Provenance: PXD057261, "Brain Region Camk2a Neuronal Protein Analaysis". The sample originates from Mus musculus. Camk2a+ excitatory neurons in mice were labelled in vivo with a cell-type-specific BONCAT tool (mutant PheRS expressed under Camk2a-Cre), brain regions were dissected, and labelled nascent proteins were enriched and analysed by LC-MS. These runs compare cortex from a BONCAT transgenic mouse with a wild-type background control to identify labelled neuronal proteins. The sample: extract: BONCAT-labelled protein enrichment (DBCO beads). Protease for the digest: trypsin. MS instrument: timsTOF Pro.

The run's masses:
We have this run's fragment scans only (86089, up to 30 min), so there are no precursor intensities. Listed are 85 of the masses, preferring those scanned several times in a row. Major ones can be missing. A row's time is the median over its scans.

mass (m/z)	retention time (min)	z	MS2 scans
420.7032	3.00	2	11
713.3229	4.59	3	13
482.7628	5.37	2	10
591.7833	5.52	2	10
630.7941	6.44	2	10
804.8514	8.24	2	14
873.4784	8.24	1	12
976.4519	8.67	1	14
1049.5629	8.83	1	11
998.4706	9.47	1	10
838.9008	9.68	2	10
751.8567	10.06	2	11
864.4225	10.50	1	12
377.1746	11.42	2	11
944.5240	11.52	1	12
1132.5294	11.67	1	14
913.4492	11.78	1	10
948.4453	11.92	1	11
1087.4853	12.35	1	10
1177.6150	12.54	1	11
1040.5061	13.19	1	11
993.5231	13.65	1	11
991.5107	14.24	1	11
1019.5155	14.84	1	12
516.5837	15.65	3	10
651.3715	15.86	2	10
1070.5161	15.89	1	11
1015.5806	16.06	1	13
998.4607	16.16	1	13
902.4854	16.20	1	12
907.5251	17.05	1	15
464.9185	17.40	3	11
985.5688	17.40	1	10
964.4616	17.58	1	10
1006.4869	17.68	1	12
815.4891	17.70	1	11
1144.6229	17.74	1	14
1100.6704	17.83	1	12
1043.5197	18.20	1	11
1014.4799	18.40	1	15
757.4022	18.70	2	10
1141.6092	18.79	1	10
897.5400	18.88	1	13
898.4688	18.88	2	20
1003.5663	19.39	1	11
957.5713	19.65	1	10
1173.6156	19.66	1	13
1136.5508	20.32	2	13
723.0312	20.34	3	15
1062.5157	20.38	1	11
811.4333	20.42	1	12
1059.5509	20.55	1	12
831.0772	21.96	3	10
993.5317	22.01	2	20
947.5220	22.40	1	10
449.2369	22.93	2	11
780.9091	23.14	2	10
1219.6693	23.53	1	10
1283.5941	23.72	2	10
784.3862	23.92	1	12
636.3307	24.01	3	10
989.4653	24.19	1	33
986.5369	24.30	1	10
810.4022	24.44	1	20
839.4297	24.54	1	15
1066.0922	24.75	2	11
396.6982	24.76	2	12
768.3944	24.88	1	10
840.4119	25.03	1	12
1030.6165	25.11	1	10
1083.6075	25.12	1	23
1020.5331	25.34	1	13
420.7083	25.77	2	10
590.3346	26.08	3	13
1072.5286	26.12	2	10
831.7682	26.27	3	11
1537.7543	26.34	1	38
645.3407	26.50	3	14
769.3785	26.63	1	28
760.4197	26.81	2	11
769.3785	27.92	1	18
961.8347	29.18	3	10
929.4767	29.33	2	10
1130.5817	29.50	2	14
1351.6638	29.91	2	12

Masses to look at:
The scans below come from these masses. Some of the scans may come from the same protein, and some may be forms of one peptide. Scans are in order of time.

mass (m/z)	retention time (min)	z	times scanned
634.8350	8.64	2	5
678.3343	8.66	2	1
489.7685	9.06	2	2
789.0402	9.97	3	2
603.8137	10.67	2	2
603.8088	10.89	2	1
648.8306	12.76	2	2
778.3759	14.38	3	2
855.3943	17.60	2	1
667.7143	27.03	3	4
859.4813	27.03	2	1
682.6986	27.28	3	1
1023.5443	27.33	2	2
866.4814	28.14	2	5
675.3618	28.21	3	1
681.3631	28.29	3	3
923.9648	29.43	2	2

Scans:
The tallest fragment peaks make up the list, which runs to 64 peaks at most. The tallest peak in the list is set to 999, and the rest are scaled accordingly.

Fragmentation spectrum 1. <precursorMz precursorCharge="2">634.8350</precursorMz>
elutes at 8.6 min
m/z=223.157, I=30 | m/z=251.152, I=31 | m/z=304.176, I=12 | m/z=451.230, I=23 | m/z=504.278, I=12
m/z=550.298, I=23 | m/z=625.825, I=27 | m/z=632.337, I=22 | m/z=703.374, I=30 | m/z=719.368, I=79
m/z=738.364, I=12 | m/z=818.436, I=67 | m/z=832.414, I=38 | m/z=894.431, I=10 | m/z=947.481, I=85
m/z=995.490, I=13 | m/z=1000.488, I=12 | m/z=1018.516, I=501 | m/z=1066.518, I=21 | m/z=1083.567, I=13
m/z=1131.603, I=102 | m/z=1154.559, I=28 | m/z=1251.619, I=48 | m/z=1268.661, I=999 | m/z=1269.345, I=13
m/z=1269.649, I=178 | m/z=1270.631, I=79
Fragment annotation:
504.278,y4
632.337,y5
719.368,y6
818.436,y7
947.481,y8
1018.516,y9
1131.603,y10
251.152,b2
451.230,b4
550.298,b5
894.431,b8
304.176,b3-H2O
223.157,a2
625.825,precursor-H2O++
1268.661,precursor
Ranked matches:
#1 HIAEVSQEVTR (0.99)
Source protein: Syntaxin-binding protein 1 (Stxbp1, O08599)

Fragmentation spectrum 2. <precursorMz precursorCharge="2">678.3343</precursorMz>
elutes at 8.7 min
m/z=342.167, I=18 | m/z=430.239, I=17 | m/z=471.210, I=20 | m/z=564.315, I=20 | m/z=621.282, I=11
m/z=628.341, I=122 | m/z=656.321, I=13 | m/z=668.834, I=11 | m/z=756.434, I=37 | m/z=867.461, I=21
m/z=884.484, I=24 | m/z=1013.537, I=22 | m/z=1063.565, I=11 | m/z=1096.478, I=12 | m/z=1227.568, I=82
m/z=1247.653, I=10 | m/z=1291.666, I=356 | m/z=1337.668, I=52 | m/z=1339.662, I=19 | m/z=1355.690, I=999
Fragment annotation:
1096.478,b9
Ranked matches:
#1 TTM(ox)RDLSQM(ox)LK (0.60)
#2 another sequence or form (0.40)
Source protein: Syntaxin-binding protein 1 (Stxbp1, O08599), if the peptide is right

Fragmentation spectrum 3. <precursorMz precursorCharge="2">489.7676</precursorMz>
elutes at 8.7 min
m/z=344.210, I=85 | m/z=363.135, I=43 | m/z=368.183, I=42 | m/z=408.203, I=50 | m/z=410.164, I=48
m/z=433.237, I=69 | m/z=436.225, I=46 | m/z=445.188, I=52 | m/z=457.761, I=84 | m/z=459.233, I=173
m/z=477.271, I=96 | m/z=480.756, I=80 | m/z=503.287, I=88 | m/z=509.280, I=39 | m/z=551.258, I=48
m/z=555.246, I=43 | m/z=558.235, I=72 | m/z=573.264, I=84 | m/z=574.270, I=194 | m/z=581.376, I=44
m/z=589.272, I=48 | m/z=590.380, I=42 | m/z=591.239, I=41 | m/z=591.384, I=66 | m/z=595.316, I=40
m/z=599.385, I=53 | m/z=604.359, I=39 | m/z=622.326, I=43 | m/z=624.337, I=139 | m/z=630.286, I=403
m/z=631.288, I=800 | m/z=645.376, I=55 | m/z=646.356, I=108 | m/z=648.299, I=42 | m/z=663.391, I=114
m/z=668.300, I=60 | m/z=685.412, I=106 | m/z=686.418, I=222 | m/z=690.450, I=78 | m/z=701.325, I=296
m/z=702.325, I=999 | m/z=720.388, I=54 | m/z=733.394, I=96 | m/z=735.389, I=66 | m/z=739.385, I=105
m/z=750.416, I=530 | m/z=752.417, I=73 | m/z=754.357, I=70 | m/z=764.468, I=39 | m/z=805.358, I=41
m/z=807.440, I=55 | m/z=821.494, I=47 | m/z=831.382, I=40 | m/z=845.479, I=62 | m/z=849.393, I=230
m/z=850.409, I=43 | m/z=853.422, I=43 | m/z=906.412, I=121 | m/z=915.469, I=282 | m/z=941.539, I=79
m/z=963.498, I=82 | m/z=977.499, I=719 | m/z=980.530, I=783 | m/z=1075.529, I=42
Fragment annotation:
663.391,y5
750.416,y6
591.239,b5
599.385,y5-CH4SO
646.356,y5-NH3
686.418,y6-CH4SO
733.394,y6-NH3
845.479,y7-H2O
408.203,b7-NH3++
480.756,precursor-H2O++
Ranked matches:
#1 DLSQM(ox)LKK (0.90)
Source protein: Syntaxin-binding protein 1 (Stxbp1, O08599)

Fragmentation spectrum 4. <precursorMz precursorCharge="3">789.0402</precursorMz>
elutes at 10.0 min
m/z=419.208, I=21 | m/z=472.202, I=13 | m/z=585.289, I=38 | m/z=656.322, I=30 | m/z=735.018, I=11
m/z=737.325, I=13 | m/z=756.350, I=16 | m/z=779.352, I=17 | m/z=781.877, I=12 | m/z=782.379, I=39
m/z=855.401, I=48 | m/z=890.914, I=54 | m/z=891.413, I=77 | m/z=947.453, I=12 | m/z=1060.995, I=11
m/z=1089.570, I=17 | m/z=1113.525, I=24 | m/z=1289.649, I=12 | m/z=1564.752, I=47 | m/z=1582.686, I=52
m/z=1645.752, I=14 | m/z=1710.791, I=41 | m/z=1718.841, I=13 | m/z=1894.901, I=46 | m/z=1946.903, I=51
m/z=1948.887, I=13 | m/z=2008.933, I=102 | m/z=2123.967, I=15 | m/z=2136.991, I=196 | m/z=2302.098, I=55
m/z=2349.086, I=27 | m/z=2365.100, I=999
Fragment annotation:
419.208,y3
1089.570,y9
1289.649,y11
781.877,y14++
855.401,y15++
890.914,y16++
947.453,y17++
2008.933,y18
2136.991,y19
472.202,b4
585.289,b5
656.322,b6
1946.903,b18
2365.100,precursor
891.413,y16++ iso1
Ranked matches:
#1 VEQDLAM(ox)GTDAEGEKIKDPM(ox)R (0.90)
Source protein: Syntaxin-binding protein 1 (Stxbp1, O08599)

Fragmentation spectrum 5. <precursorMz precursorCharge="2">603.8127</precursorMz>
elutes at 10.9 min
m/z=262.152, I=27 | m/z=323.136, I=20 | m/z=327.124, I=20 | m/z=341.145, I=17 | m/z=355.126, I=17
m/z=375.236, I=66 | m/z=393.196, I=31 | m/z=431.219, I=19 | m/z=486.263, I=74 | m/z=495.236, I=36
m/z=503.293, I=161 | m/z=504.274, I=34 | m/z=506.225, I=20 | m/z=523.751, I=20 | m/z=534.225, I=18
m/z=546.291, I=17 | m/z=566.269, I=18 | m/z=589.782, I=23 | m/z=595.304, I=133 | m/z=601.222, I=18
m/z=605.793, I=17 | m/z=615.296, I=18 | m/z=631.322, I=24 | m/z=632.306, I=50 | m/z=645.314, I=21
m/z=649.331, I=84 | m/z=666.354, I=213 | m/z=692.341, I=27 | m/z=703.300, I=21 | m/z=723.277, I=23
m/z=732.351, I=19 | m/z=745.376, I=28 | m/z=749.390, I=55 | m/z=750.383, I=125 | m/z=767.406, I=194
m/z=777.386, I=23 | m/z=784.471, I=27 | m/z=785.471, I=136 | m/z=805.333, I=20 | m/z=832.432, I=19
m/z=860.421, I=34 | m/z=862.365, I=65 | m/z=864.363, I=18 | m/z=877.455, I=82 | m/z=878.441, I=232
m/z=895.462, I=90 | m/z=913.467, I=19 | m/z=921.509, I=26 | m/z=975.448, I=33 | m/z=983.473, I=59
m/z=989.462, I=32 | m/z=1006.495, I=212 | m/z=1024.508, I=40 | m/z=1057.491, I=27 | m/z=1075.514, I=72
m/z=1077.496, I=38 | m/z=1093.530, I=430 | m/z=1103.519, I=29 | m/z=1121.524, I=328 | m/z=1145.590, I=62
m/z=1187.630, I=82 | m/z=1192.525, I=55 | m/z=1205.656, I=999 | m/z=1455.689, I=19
Fragment annotation:
262.152,y2
375.236,y3
503.293,y4
666.354,y5
767.406,y6
895.462,y7
1024.508,y8
1093.530,y9
486.263,y4-NH3
649.331,y5-NH3
749.390,y6-H2O
750.383,y6-NH3
877.455,y7-H2O
878.441,y7-NH3
1006.495,y8-H2O
1075.514,y9-H2O
Ranked matches:
#1 IS(-h2o)EQTYQLSR (0.60)
#2 ISE(-h2o)QTYQLSR (0.30)
The site of the modification is ambiguous.
Source protein: Syntaxin-binding protein 1 (Stxbp1, O08599)

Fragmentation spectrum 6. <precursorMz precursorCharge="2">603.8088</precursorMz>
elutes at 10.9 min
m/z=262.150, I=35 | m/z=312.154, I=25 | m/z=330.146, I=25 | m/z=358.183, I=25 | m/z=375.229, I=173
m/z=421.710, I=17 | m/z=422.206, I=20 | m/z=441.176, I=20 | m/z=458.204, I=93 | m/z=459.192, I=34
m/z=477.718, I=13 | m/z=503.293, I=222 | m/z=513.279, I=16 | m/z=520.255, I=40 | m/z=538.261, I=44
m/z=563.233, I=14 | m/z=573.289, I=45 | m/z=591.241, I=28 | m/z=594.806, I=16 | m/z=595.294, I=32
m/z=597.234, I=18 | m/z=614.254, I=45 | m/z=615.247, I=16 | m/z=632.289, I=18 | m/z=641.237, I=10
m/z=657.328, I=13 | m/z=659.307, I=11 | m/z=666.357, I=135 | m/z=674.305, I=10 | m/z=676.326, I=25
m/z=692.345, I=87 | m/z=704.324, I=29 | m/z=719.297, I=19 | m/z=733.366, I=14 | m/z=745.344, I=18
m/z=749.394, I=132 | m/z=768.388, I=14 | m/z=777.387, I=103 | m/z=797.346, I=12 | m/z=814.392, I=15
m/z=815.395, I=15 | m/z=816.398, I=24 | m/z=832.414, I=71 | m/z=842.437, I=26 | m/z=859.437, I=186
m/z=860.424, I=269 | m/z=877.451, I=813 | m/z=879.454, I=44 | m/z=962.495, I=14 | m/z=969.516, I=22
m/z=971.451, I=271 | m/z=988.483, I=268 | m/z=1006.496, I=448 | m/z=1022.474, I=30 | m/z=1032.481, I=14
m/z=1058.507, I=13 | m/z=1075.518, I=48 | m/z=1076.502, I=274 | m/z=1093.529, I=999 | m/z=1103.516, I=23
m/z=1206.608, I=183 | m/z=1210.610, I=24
Fragment annotation:
262.150,y2
503.293,y4
666.357,y5
749.394,y6
877.451,y7
1006.496,y8
1093.529,y9
704.324,b6
859.437,y7-H2O
860.424,y7-NH3
988.483,y8-H2O
1075.518,y9-H2O
1076.502,y9-NH3
538.261,y9-H2O++
312.154,b3-H2O
676.326,a6
594.806,precursor-H2O++
595.294,precursor-NH3++
1206.608,precursor
Ranked matches:
#1 ISEQT(-h2o)YQLSR (0.90)
Source protein: Syntaxin-binding protein 1 (Stxbp1, O08599)

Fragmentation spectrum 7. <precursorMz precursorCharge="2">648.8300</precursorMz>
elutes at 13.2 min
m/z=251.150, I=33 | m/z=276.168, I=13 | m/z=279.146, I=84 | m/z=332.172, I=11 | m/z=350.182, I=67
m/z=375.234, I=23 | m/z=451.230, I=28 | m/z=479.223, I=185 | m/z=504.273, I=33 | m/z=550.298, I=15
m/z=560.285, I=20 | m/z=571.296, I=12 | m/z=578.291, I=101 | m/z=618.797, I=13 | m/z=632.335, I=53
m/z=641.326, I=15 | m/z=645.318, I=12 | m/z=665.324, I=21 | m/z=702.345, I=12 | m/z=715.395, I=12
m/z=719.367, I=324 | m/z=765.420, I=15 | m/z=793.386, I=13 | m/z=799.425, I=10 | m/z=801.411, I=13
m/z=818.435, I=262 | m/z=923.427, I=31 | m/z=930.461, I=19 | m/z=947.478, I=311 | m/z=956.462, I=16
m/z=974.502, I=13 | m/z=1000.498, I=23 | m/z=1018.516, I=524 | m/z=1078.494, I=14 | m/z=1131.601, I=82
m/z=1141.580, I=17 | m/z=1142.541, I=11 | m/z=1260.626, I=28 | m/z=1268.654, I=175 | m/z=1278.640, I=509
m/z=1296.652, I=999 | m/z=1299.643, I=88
Relative to scan 1, this peptide measures about 27.99 Da heavier. Recurring here: that scan's y4, y5, y6, y7, y8, y9 and y10. Moved by the same mass: that scan's b2 to 279.146, b4 to 479.223, b5 to 578.291.
Fragment annotation:
276.168,y2
375.234,y3
504.273,y4
632.335,y5
719.367,y6
818.435,y7
947.478,y8
1018.516,y9
1131.601,y10
279.146,b2
350.182,b3
479.223,b4
578.291,b5
665.324,b6
793.386,b7
702.345,y6-NH3
801.411,y7-NH3
1000.498,y9-H2O
332.172,b3-H2O
560.285,b5-H2O
251.150,a2
451.230,a4
550.298,a5
1296.652,precursor
Ranked matches:
#1 (fo)-HIAEVSQEVTR (0.85)
#2 another sequence or form (0.15)
Source protein: Syntaxin-binding protein 1 (Stxbp1, O08599)

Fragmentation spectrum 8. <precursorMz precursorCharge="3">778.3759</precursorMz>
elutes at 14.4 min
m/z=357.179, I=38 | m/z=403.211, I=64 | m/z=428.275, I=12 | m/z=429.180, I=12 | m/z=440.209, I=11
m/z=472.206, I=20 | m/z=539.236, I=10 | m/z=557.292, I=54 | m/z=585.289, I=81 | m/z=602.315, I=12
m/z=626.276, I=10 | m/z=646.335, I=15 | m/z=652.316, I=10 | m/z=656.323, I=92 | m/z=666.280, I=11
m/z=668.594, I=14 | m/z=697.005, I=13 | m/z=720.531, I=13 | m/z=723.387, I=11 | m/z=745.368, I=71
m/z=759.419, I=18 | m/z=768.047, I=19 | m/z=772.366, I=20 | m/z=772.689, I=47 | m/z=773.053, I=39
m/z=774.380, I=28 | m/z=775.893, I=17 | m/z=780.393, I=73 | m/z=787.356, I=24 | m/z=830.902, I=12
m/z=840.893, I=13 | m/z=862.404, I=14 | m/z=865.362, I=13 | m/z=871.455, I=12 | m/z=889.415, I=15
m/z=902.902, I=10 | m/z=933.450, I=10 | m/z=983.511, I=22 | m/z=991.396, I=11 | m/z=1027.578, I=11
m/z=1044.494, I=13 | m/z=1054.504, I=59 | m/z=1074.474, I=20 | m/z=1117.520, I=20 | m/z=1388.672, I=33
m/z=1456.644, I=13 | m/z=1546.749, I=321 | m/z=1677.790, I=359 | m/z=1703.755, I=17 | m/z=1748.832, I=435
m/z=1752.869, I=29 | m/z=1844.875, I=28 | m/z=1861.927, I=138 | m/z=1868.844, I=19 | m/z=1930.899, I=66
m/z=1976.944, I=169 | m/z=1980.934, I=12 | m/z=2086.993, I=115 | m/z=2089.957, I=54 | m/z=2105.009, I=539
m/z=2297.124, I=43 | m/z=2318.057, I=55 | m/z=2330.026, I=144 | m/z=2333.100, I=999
Against scan 4, this peptide measures about 31.99 Da lighter. Recurring here: scan 4's b4, b5 and b6. Moved by the same mass: that scan's y18 to 1976.944, y19 to 2105.009.
Fragment annotation:
403.211,y3
646.335,y5
759.419,y6
1388.672,y12
745.368,y13++
1546.749,y14
1677.790,y15
1748.832,y16
1861.927,y17
1976.944,y18
2105.009,y19
1117.520,y20++
357.179,b3
472.206,b4
585.289,b5
656.323,b6
787.356,b7
1930.899,b18
1844.875,y17-NH3
2086.993,y19-H2O
1044.494,y19-NH3++
557.292,a5
772.366,precursor-H2O+++
772.689,precursor-NH3+++
2333.100,precursor
Ranked matches:
#1 VEQDLAMGTDAEGEKIKDPMR (0.99)
Source protein: Syntaxin-binding protein 1 (Stxbp1, O08599)

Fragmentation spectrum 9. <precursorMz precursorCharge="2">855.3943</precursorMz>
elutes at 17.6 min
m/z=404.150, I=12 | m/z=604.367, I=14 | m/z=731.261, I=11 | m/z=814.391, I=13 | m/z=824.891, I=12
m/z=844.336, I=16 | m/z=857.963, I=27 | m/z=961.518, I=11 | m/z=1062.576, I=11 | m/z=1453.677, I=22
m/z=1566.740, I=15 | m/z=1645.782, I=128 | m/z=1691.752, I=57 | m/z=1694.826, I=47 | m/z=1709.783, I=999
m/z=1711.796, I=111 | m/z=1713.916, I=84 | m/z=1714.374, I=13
Fragment annotation:
604.367,y5
961.518,y8
1062.576,y9
1453.677,y12
1566.740,y13
404.150,b3
731.261,b6-H2O
844.336,b7-H2O
1709.783,precursor
Ranked matches:
#1 (fo)-DIM(ox)EDTIEDKLDTK (0.35)
#2 another sequence or form (0.65)
Source protein: Syntaxin-binding protein 1 (Stxbp1, O08599), if the peptide is right

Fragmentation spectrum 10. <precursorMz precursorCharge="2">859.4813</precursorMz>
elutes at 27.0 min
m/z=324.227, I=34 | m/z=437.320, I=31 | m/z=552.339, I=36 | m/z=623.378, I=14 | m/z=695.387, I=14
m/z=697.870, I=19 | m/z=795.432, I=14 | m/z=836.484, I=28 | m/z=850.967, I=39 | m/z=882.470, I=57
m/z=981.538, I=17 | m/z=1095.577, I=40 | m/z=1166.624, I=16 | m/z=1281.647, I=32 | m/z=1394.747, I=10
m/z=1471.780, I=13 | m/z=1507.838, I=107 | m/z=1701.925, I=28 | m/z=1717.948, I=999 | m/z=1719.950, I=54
Fragment annotation:
795.432,y6
882.470,y7
981.538,y8
1095.577,y9
1166.624,y10
1281.647,y11
1394.747,y12
697.870,y12++
1507.838,y13
324.227,b3
437.320,b4
552.339,b5
623.378,b6
836.484,b8
850.967,precursor-NH3++
1717.948,precursor
Ranked matches:
#1 PILLDANVSTYDKIR (0.99)
Source protein: Syntaxin-binding protein 1 (Stxbp1, O08599)

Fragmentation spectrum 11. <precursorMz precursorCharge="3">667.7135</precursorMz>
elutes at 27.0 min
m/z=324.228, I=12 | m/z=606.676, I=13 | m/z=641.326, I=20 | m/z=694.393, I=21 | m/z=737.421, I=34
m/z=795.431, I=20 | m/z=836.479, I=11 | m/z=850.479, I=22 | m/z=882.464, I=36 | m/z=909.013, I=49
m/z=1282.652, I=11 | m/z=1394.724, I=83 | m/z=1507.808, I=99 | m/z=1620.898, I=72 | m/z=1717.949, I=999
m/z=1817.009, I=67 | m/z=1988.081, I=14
Compared with scan 10, the neutral mass is about 283.17 Da heavier. Recurring here: that scan's y6, y7, y12 and y13.
Fragment annotation:
694.393,y5
795.431,y6
882.464,y7
641.326,y11++
1394.724,y12
1507.808,y13
1620.898,y14
1717.949,y15
1817.009,y16
909.013,y16++
850.479,y15-H2O++
324.228,int(PIL)
Ranked matches:
#1 AIVPILLDANVSTYDKIR (0.99)
Source protein: Syntaxin-binding protein 1 (Stxbp1, O08599)

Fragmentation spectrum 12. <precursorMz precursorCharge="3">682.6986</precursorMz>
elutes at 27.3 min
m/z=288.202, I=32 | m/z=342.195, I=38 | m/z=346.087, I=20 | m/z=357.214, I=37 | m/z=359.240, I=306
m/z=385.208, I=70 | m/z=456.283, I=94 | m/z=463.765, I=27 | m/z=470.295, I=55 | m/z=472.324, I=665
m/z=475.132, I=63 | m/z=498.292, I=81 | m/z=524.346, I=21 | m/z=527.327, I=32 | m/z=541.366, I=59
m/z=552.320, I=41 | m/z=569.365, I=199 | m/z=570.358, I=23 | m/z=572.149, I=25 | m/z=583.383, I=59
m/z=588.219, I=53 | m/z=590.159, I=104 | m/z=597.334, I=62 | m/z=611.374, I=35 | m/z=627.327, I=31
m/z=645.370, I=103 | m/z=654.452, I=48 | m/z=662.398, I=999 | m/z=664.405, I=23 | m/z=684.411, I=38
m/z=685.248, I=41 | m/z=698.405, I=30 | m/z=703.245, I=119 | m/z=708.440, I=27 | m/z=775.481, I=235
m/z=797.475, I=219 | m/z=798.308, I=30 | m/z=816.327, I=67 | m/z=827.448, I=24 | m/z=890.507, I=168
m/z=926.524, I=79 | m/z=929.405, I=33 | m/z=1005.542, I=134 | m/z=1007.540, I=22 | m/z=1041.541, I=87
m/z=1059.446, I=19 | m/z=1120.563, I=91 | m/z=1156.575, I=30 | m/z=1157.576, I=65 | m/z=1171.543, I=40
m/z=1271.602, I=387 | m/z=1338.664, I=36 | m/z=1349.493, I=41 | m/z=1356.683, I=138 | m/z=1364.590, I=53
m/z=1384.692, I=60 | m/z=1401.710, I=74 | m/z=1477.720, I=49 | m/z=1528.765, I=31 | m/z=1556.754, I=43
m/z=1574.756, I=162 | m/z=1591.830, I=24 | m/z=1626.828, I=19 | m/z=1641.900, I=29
Fragment annotation:
288.202,y2
359.240,y3
472.324,y4
662.398,y5
775.481,y6
890.507,y7
1005.542,y8
1120.563,y9
1477.720,y12
357.214,b3
456.283,b4
569.365,b5
797.475,b7
926.524,b8
463.765,b8++
1041.541,b9
1156.575,b10
1271.602,b11
1384.692,b12
1574.756,b13
645.370,y5-NH3
1556.754,b13-H2O
1356.683,a12
346.087,int(DDD)
470.295,int(KEVL)
475.132,int(DEDD)
Ranked matches:
#1 VKEVLLDEDDDLW(kyn)IALR (0.90)
Source protein: Syntaxin-binding protein 1 (Stxbp1, O08599)

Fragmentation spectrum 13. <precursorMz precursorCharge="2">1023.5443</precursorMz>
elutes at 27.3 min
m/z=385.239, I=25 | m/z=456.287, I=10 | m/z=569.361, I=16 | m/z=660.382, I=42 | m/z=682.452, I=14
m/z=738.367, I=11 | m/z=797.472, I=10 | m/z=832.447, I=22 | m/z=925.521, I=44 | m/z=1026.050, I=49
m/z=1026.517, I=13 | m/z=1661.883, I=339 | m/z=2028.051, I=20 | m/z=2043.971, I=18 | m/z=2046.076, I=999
Fragment annotation:
456.287,b4
569.361,b5
682.452,b6
797.472,b7
2046.076,precursor
Ranked matches:
#1 VKEVLLDEDDDLW(kyn)IALR (0.35)
#2 another sequence or form (0.65)
Source protein: Syntaxin-binding protein 1 (Stxbp1, O08599), if the peptide is right

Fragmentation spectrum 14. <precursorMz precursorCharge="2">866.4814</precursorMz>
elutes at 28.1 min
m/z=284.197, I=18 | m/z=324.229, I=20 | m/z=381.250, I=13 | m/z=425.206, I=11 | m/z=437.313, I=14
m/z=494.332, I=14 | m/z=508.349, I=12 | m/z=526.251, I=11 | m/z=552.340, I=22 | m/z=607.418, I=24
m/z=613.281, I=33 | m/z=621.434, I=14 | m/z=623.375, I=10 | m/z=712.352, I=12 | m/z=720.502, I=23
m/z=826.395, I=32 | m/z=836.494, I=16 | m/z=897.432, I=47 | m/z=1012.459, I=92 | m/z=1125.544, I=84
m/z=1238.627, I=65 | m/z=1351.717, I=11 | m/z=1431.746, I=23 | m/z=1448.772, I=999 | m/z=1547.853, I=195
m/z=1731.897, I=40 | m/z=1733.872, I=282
Against scan 11, the neutral mass is about 269.17 Da lighter. Moved by the same mass: scan 11's y6 to 526.251 (y4 here), y7 to 613.281 (y5 here), y12 to 1125.544 (y10 here), y13 to 1238.627 (y11 here), y14 to 1351.717 (y12 here).
Fragment annotation:
425.206,y3
526.251,y4
613.281,y5
712.352,y6
826.395,y7
897.432,y8
1012.459,y9
1125.544,y10
1238.627,y11
1351.717,y12
1448.772,y13
284.197,b3
381.250,b4
494.332,b5
607.418,b6
720.502,b7
1431.746,y13-NH3
324.229,int(PIL)
437.313,int(PILL)
552.340,int(PILLD)
623.375,int(PILLDA)
Ranked matches:
#1 AIVPILLDANVSTYDK (0.99)
Source protein: Syntaxin-binding protein 1 (Stxbp1, O08599)

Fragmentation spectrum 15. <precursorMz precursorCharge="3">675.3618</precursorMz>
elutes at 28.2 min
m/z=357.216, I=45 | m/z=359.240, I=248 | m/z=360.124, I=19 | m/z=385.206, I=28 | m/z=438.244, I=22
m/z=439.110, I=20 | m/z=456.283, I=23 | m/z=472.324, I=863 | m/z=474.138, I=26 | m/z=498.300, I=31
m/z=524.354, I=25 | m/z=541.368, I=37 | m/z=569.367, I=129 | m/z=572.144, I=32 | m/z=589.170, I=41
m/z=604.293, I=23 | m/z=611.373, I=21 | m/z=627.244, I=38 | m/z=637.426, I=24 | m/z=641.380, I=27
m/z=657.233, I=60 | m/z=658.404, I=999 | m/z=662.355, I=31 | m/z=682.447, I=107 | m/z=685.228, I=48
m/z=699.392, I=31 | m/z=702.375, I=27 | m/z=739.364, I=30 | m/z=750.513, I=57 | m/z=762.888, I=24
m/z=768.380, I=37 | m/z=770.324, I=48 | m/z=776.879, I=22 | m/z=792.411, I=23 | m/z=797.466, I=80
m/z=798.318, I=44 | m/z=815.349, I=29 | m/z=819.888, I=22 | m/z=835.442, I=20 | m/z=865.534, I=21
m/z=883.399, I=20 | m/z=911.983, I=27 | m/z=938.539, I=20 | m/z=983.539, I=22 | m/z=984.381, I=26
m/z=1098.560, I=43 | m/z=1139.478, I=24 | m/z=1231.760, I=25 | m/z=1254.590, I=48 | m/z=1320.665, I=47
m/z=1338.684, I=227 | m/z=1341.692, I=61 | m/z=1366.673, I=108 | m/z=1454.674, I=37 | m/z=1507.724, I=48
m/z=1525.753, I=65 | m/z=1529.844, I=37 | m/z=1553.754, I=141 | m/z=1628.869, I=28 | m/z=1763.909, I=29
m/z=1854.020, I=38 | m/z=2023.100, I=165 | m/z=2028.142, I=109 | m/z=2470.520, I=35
Fragment annotation:
359.240,y3
472.324,y4
658.404,y5
983.539,y8
1098.560,y9
357.216,b3
456.283,b4
569.367,b5
682.447,b6
797.466,b7
1366.673,b12
776.879,b13++
641.380,y5-NH3
541.368,a5
1338.684,a12
Ranked matches:
#1 VKEVLLDEDD(-h2o)DLWIALR (0.40)
#2 VKEVLLDEDDD(-h2o)LWIALR (0.40)
#3 VKEVLLDED(-h2o)DDLWIALR (0.10)
The site of the modification is ambiguous.
Source protein: Syntaxin-binding protein 1 (Stxbp1, O08599)

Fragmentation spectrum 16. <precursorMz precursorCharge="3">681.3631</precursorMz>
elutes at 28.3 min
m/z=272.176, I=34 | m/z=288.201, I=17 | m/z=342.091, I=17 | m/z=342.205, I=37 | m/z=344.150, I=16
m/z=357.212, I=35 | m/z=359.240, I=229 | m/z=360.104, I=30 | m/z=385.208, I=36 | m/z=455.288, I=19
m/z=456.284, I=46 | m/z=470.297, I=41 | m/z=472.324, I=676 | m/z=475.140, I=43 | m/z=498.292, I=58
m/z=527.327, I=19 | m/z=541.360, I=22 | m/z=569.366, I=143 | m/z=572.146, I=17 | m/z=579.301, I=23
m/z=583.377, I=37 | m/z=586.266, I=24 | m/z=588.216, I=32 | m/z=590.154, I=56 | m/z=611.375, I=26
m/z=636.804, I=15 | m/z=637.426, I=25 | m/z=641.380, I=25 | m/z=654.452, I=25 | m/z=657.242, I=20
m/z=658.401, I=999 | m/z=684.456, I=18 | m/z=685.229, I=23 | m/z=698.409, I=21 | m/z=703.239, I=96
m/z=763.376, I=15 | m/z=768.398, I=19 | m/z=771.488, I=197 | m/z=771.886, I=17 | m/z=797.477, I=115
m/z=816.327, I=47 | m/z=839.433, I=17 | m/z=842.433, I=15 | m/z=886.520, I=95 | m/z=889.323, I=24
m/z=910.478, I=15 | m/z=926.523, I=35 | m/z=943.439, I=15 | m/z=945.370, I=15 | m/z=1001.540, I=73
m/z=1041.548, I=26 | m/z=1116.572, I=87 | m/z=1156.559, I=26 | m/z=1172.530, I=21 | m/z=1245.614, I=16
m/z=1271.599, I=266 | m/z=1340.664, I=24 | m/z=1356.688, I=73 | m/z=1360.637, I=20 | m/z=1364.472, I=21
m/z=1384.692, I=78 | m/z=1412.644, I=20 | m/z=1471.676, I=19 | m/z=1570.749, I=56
Relative to scan 12, this peptide measures about 4.01 Da lighter. Shared peaks include scan 12's b8, b9, b10, b11, b12, y2, y3 and y4. Moved by the same mass: scan 12's b13 to 1570.749, y5 to 658.401, y6 to 771.488, y7 to 886.520, y8 to 1001.540.
Fragment annotation:
288.201,y2
359.240,y3
472.324,y4
658.401,y5
771.488,y6
886.520,y7
1001.540,y8
1116.572,y9
1245.614,y10
1360.637,y11
357.212,b3
456.284,b4
569.366,b5
797.477,b7
926.523,b8
1041.548,b9
1156.559,b10
1271.599,b11
1384.692,b12
1570.749,b13
842.433,b14++
641.380,y5-NH3
1356.688,a12
342.091,int(DED-H2O)
342.205,int(EVL)
360.104,int(DED)
455.288,int(EVLL)
470.297,int(KEVL)
Ranked matches:
#1 VKEVLLDEDDDLWIALR (0.99)
Source protein: Syntaxin-binding protein 1 (Stxbp1, O08599)

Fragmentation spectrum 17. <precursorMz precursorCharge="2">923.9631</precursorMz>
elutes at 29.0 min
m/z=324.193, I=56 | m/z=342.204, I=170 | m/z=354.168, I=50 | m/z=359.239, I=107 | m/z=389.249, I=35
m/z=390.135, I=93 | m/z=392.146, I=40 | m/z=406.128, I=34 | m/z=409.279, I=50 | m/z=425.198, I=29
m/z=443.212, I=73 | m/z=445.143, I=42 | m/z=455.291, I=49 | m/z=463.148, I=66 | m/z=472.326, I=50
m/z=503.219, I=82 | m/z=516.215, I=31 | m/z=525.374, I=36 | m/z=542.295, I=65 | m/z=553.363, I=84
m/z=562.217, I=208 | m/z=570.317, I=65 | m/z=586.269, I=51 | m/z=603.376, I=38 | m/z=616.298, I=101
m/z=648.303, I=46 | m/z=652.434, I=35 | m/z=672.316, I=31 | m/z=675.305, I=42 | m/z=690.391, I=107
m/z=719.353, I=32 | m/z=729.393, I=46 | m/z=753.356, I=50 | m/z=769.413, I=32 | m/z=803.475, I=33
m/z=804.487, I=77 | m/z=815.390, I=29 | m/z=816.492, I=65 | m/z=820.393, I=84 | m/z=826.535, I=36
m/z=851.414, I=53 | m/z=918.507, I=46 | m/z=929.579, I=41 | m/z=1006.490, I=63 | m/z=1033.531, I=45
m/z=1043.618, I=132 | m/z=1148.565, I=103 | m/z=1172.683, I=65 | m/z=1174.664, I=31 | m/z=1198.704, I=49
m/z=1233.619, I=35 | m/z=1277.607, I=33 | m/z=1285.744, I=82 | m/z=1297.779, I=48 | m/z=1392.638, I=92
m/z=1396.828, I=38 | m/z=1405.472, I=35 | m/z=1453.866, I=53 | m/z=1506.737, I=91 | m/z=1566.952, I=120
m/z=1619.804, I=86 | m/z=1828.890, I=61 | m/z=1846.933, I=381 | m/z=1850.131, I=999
Fragment annotation:
359.239,y3
472.326,y4
690.391,y5
803.475,y6
918.507,y7
1033.531,y8
1148.565,y9
1277.607,y10
1392.638,y11
753.356,y12++
342.204,b3
455.291,b4
570.317,b5
324.193,b3-H2O
Ranked matches:
#1 EVLLDEDDDLW(diox)IALR (0.90)
Source protein: Syntaxin-binding protein 1 (Stxbp1, O08599)

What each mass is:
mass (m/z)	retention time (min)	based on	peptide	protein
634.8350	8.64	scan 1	HIAEVSQEVTR	Stxbp1
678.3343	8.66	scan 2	TTM(ox)RDLSQM(ox)LK (uncertain)	Stxbp1, if the peptide is right
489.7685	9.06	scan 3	DLSQM(ox)LKK	Stxbp1
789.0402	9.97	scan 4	VEQDLAM(ox)GTDAEGEKIKDPM(ox)R	Stxbp1
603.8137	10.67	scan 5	IS(-h2o)EQTYQLSR (site uncertain)	Stxbp1
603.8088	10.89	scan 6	ISEQT(-h2o)YQLSR	Stxbp1
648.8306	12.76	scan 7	(fo)-HIAEVSQEVTR	Stxbp1
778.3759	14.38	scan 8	VEQDLAMGTDAEGEKIKDPMR	Stxbp1
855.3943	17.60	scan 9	(fo)-DIM(ox)EDTIEDKLDTK (only a guess)	Stxbp1, if the peptide is right
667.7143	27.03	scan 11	AIVPILLDANVSTYDKIR	Stxbp1
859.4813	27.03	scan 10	PILLDANVSTYDKIR	Stxbp1
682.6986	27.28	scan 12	VKEVLLDEDDDLW(kyn)IALR	Stxbp1
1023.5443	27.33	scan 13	VKEVLLDEDDDLW(kyn)IALR (only a guess)	Stxbp1, if the peptide is right
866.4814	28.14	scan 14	AIVPILLDANVSTYDK	Stxbp1
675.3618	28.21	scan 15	VKEVLLDEDD(-h2o)DLWIALR (site uncertain)	Stxbp1
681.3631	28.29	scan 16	VKEVLLDEDDDLWIALR	Stxbp1
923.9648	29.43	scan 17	EVLLDEDDDLW(diox)IALR	Stxbp1

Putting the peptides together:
- Scans 1, 3, 4, 5, 6, 7, 8, 10, 11, 12, 14, 15, 16 and 17: 9 peptides of Syntaxin-binding protein 1 (Stxbp1, O08599). These scans cover residues 276-292, 295-305, 326-333, 368-406 and 468-477 of its 594 residues. Scans 2, 9 and 13 may belong here too.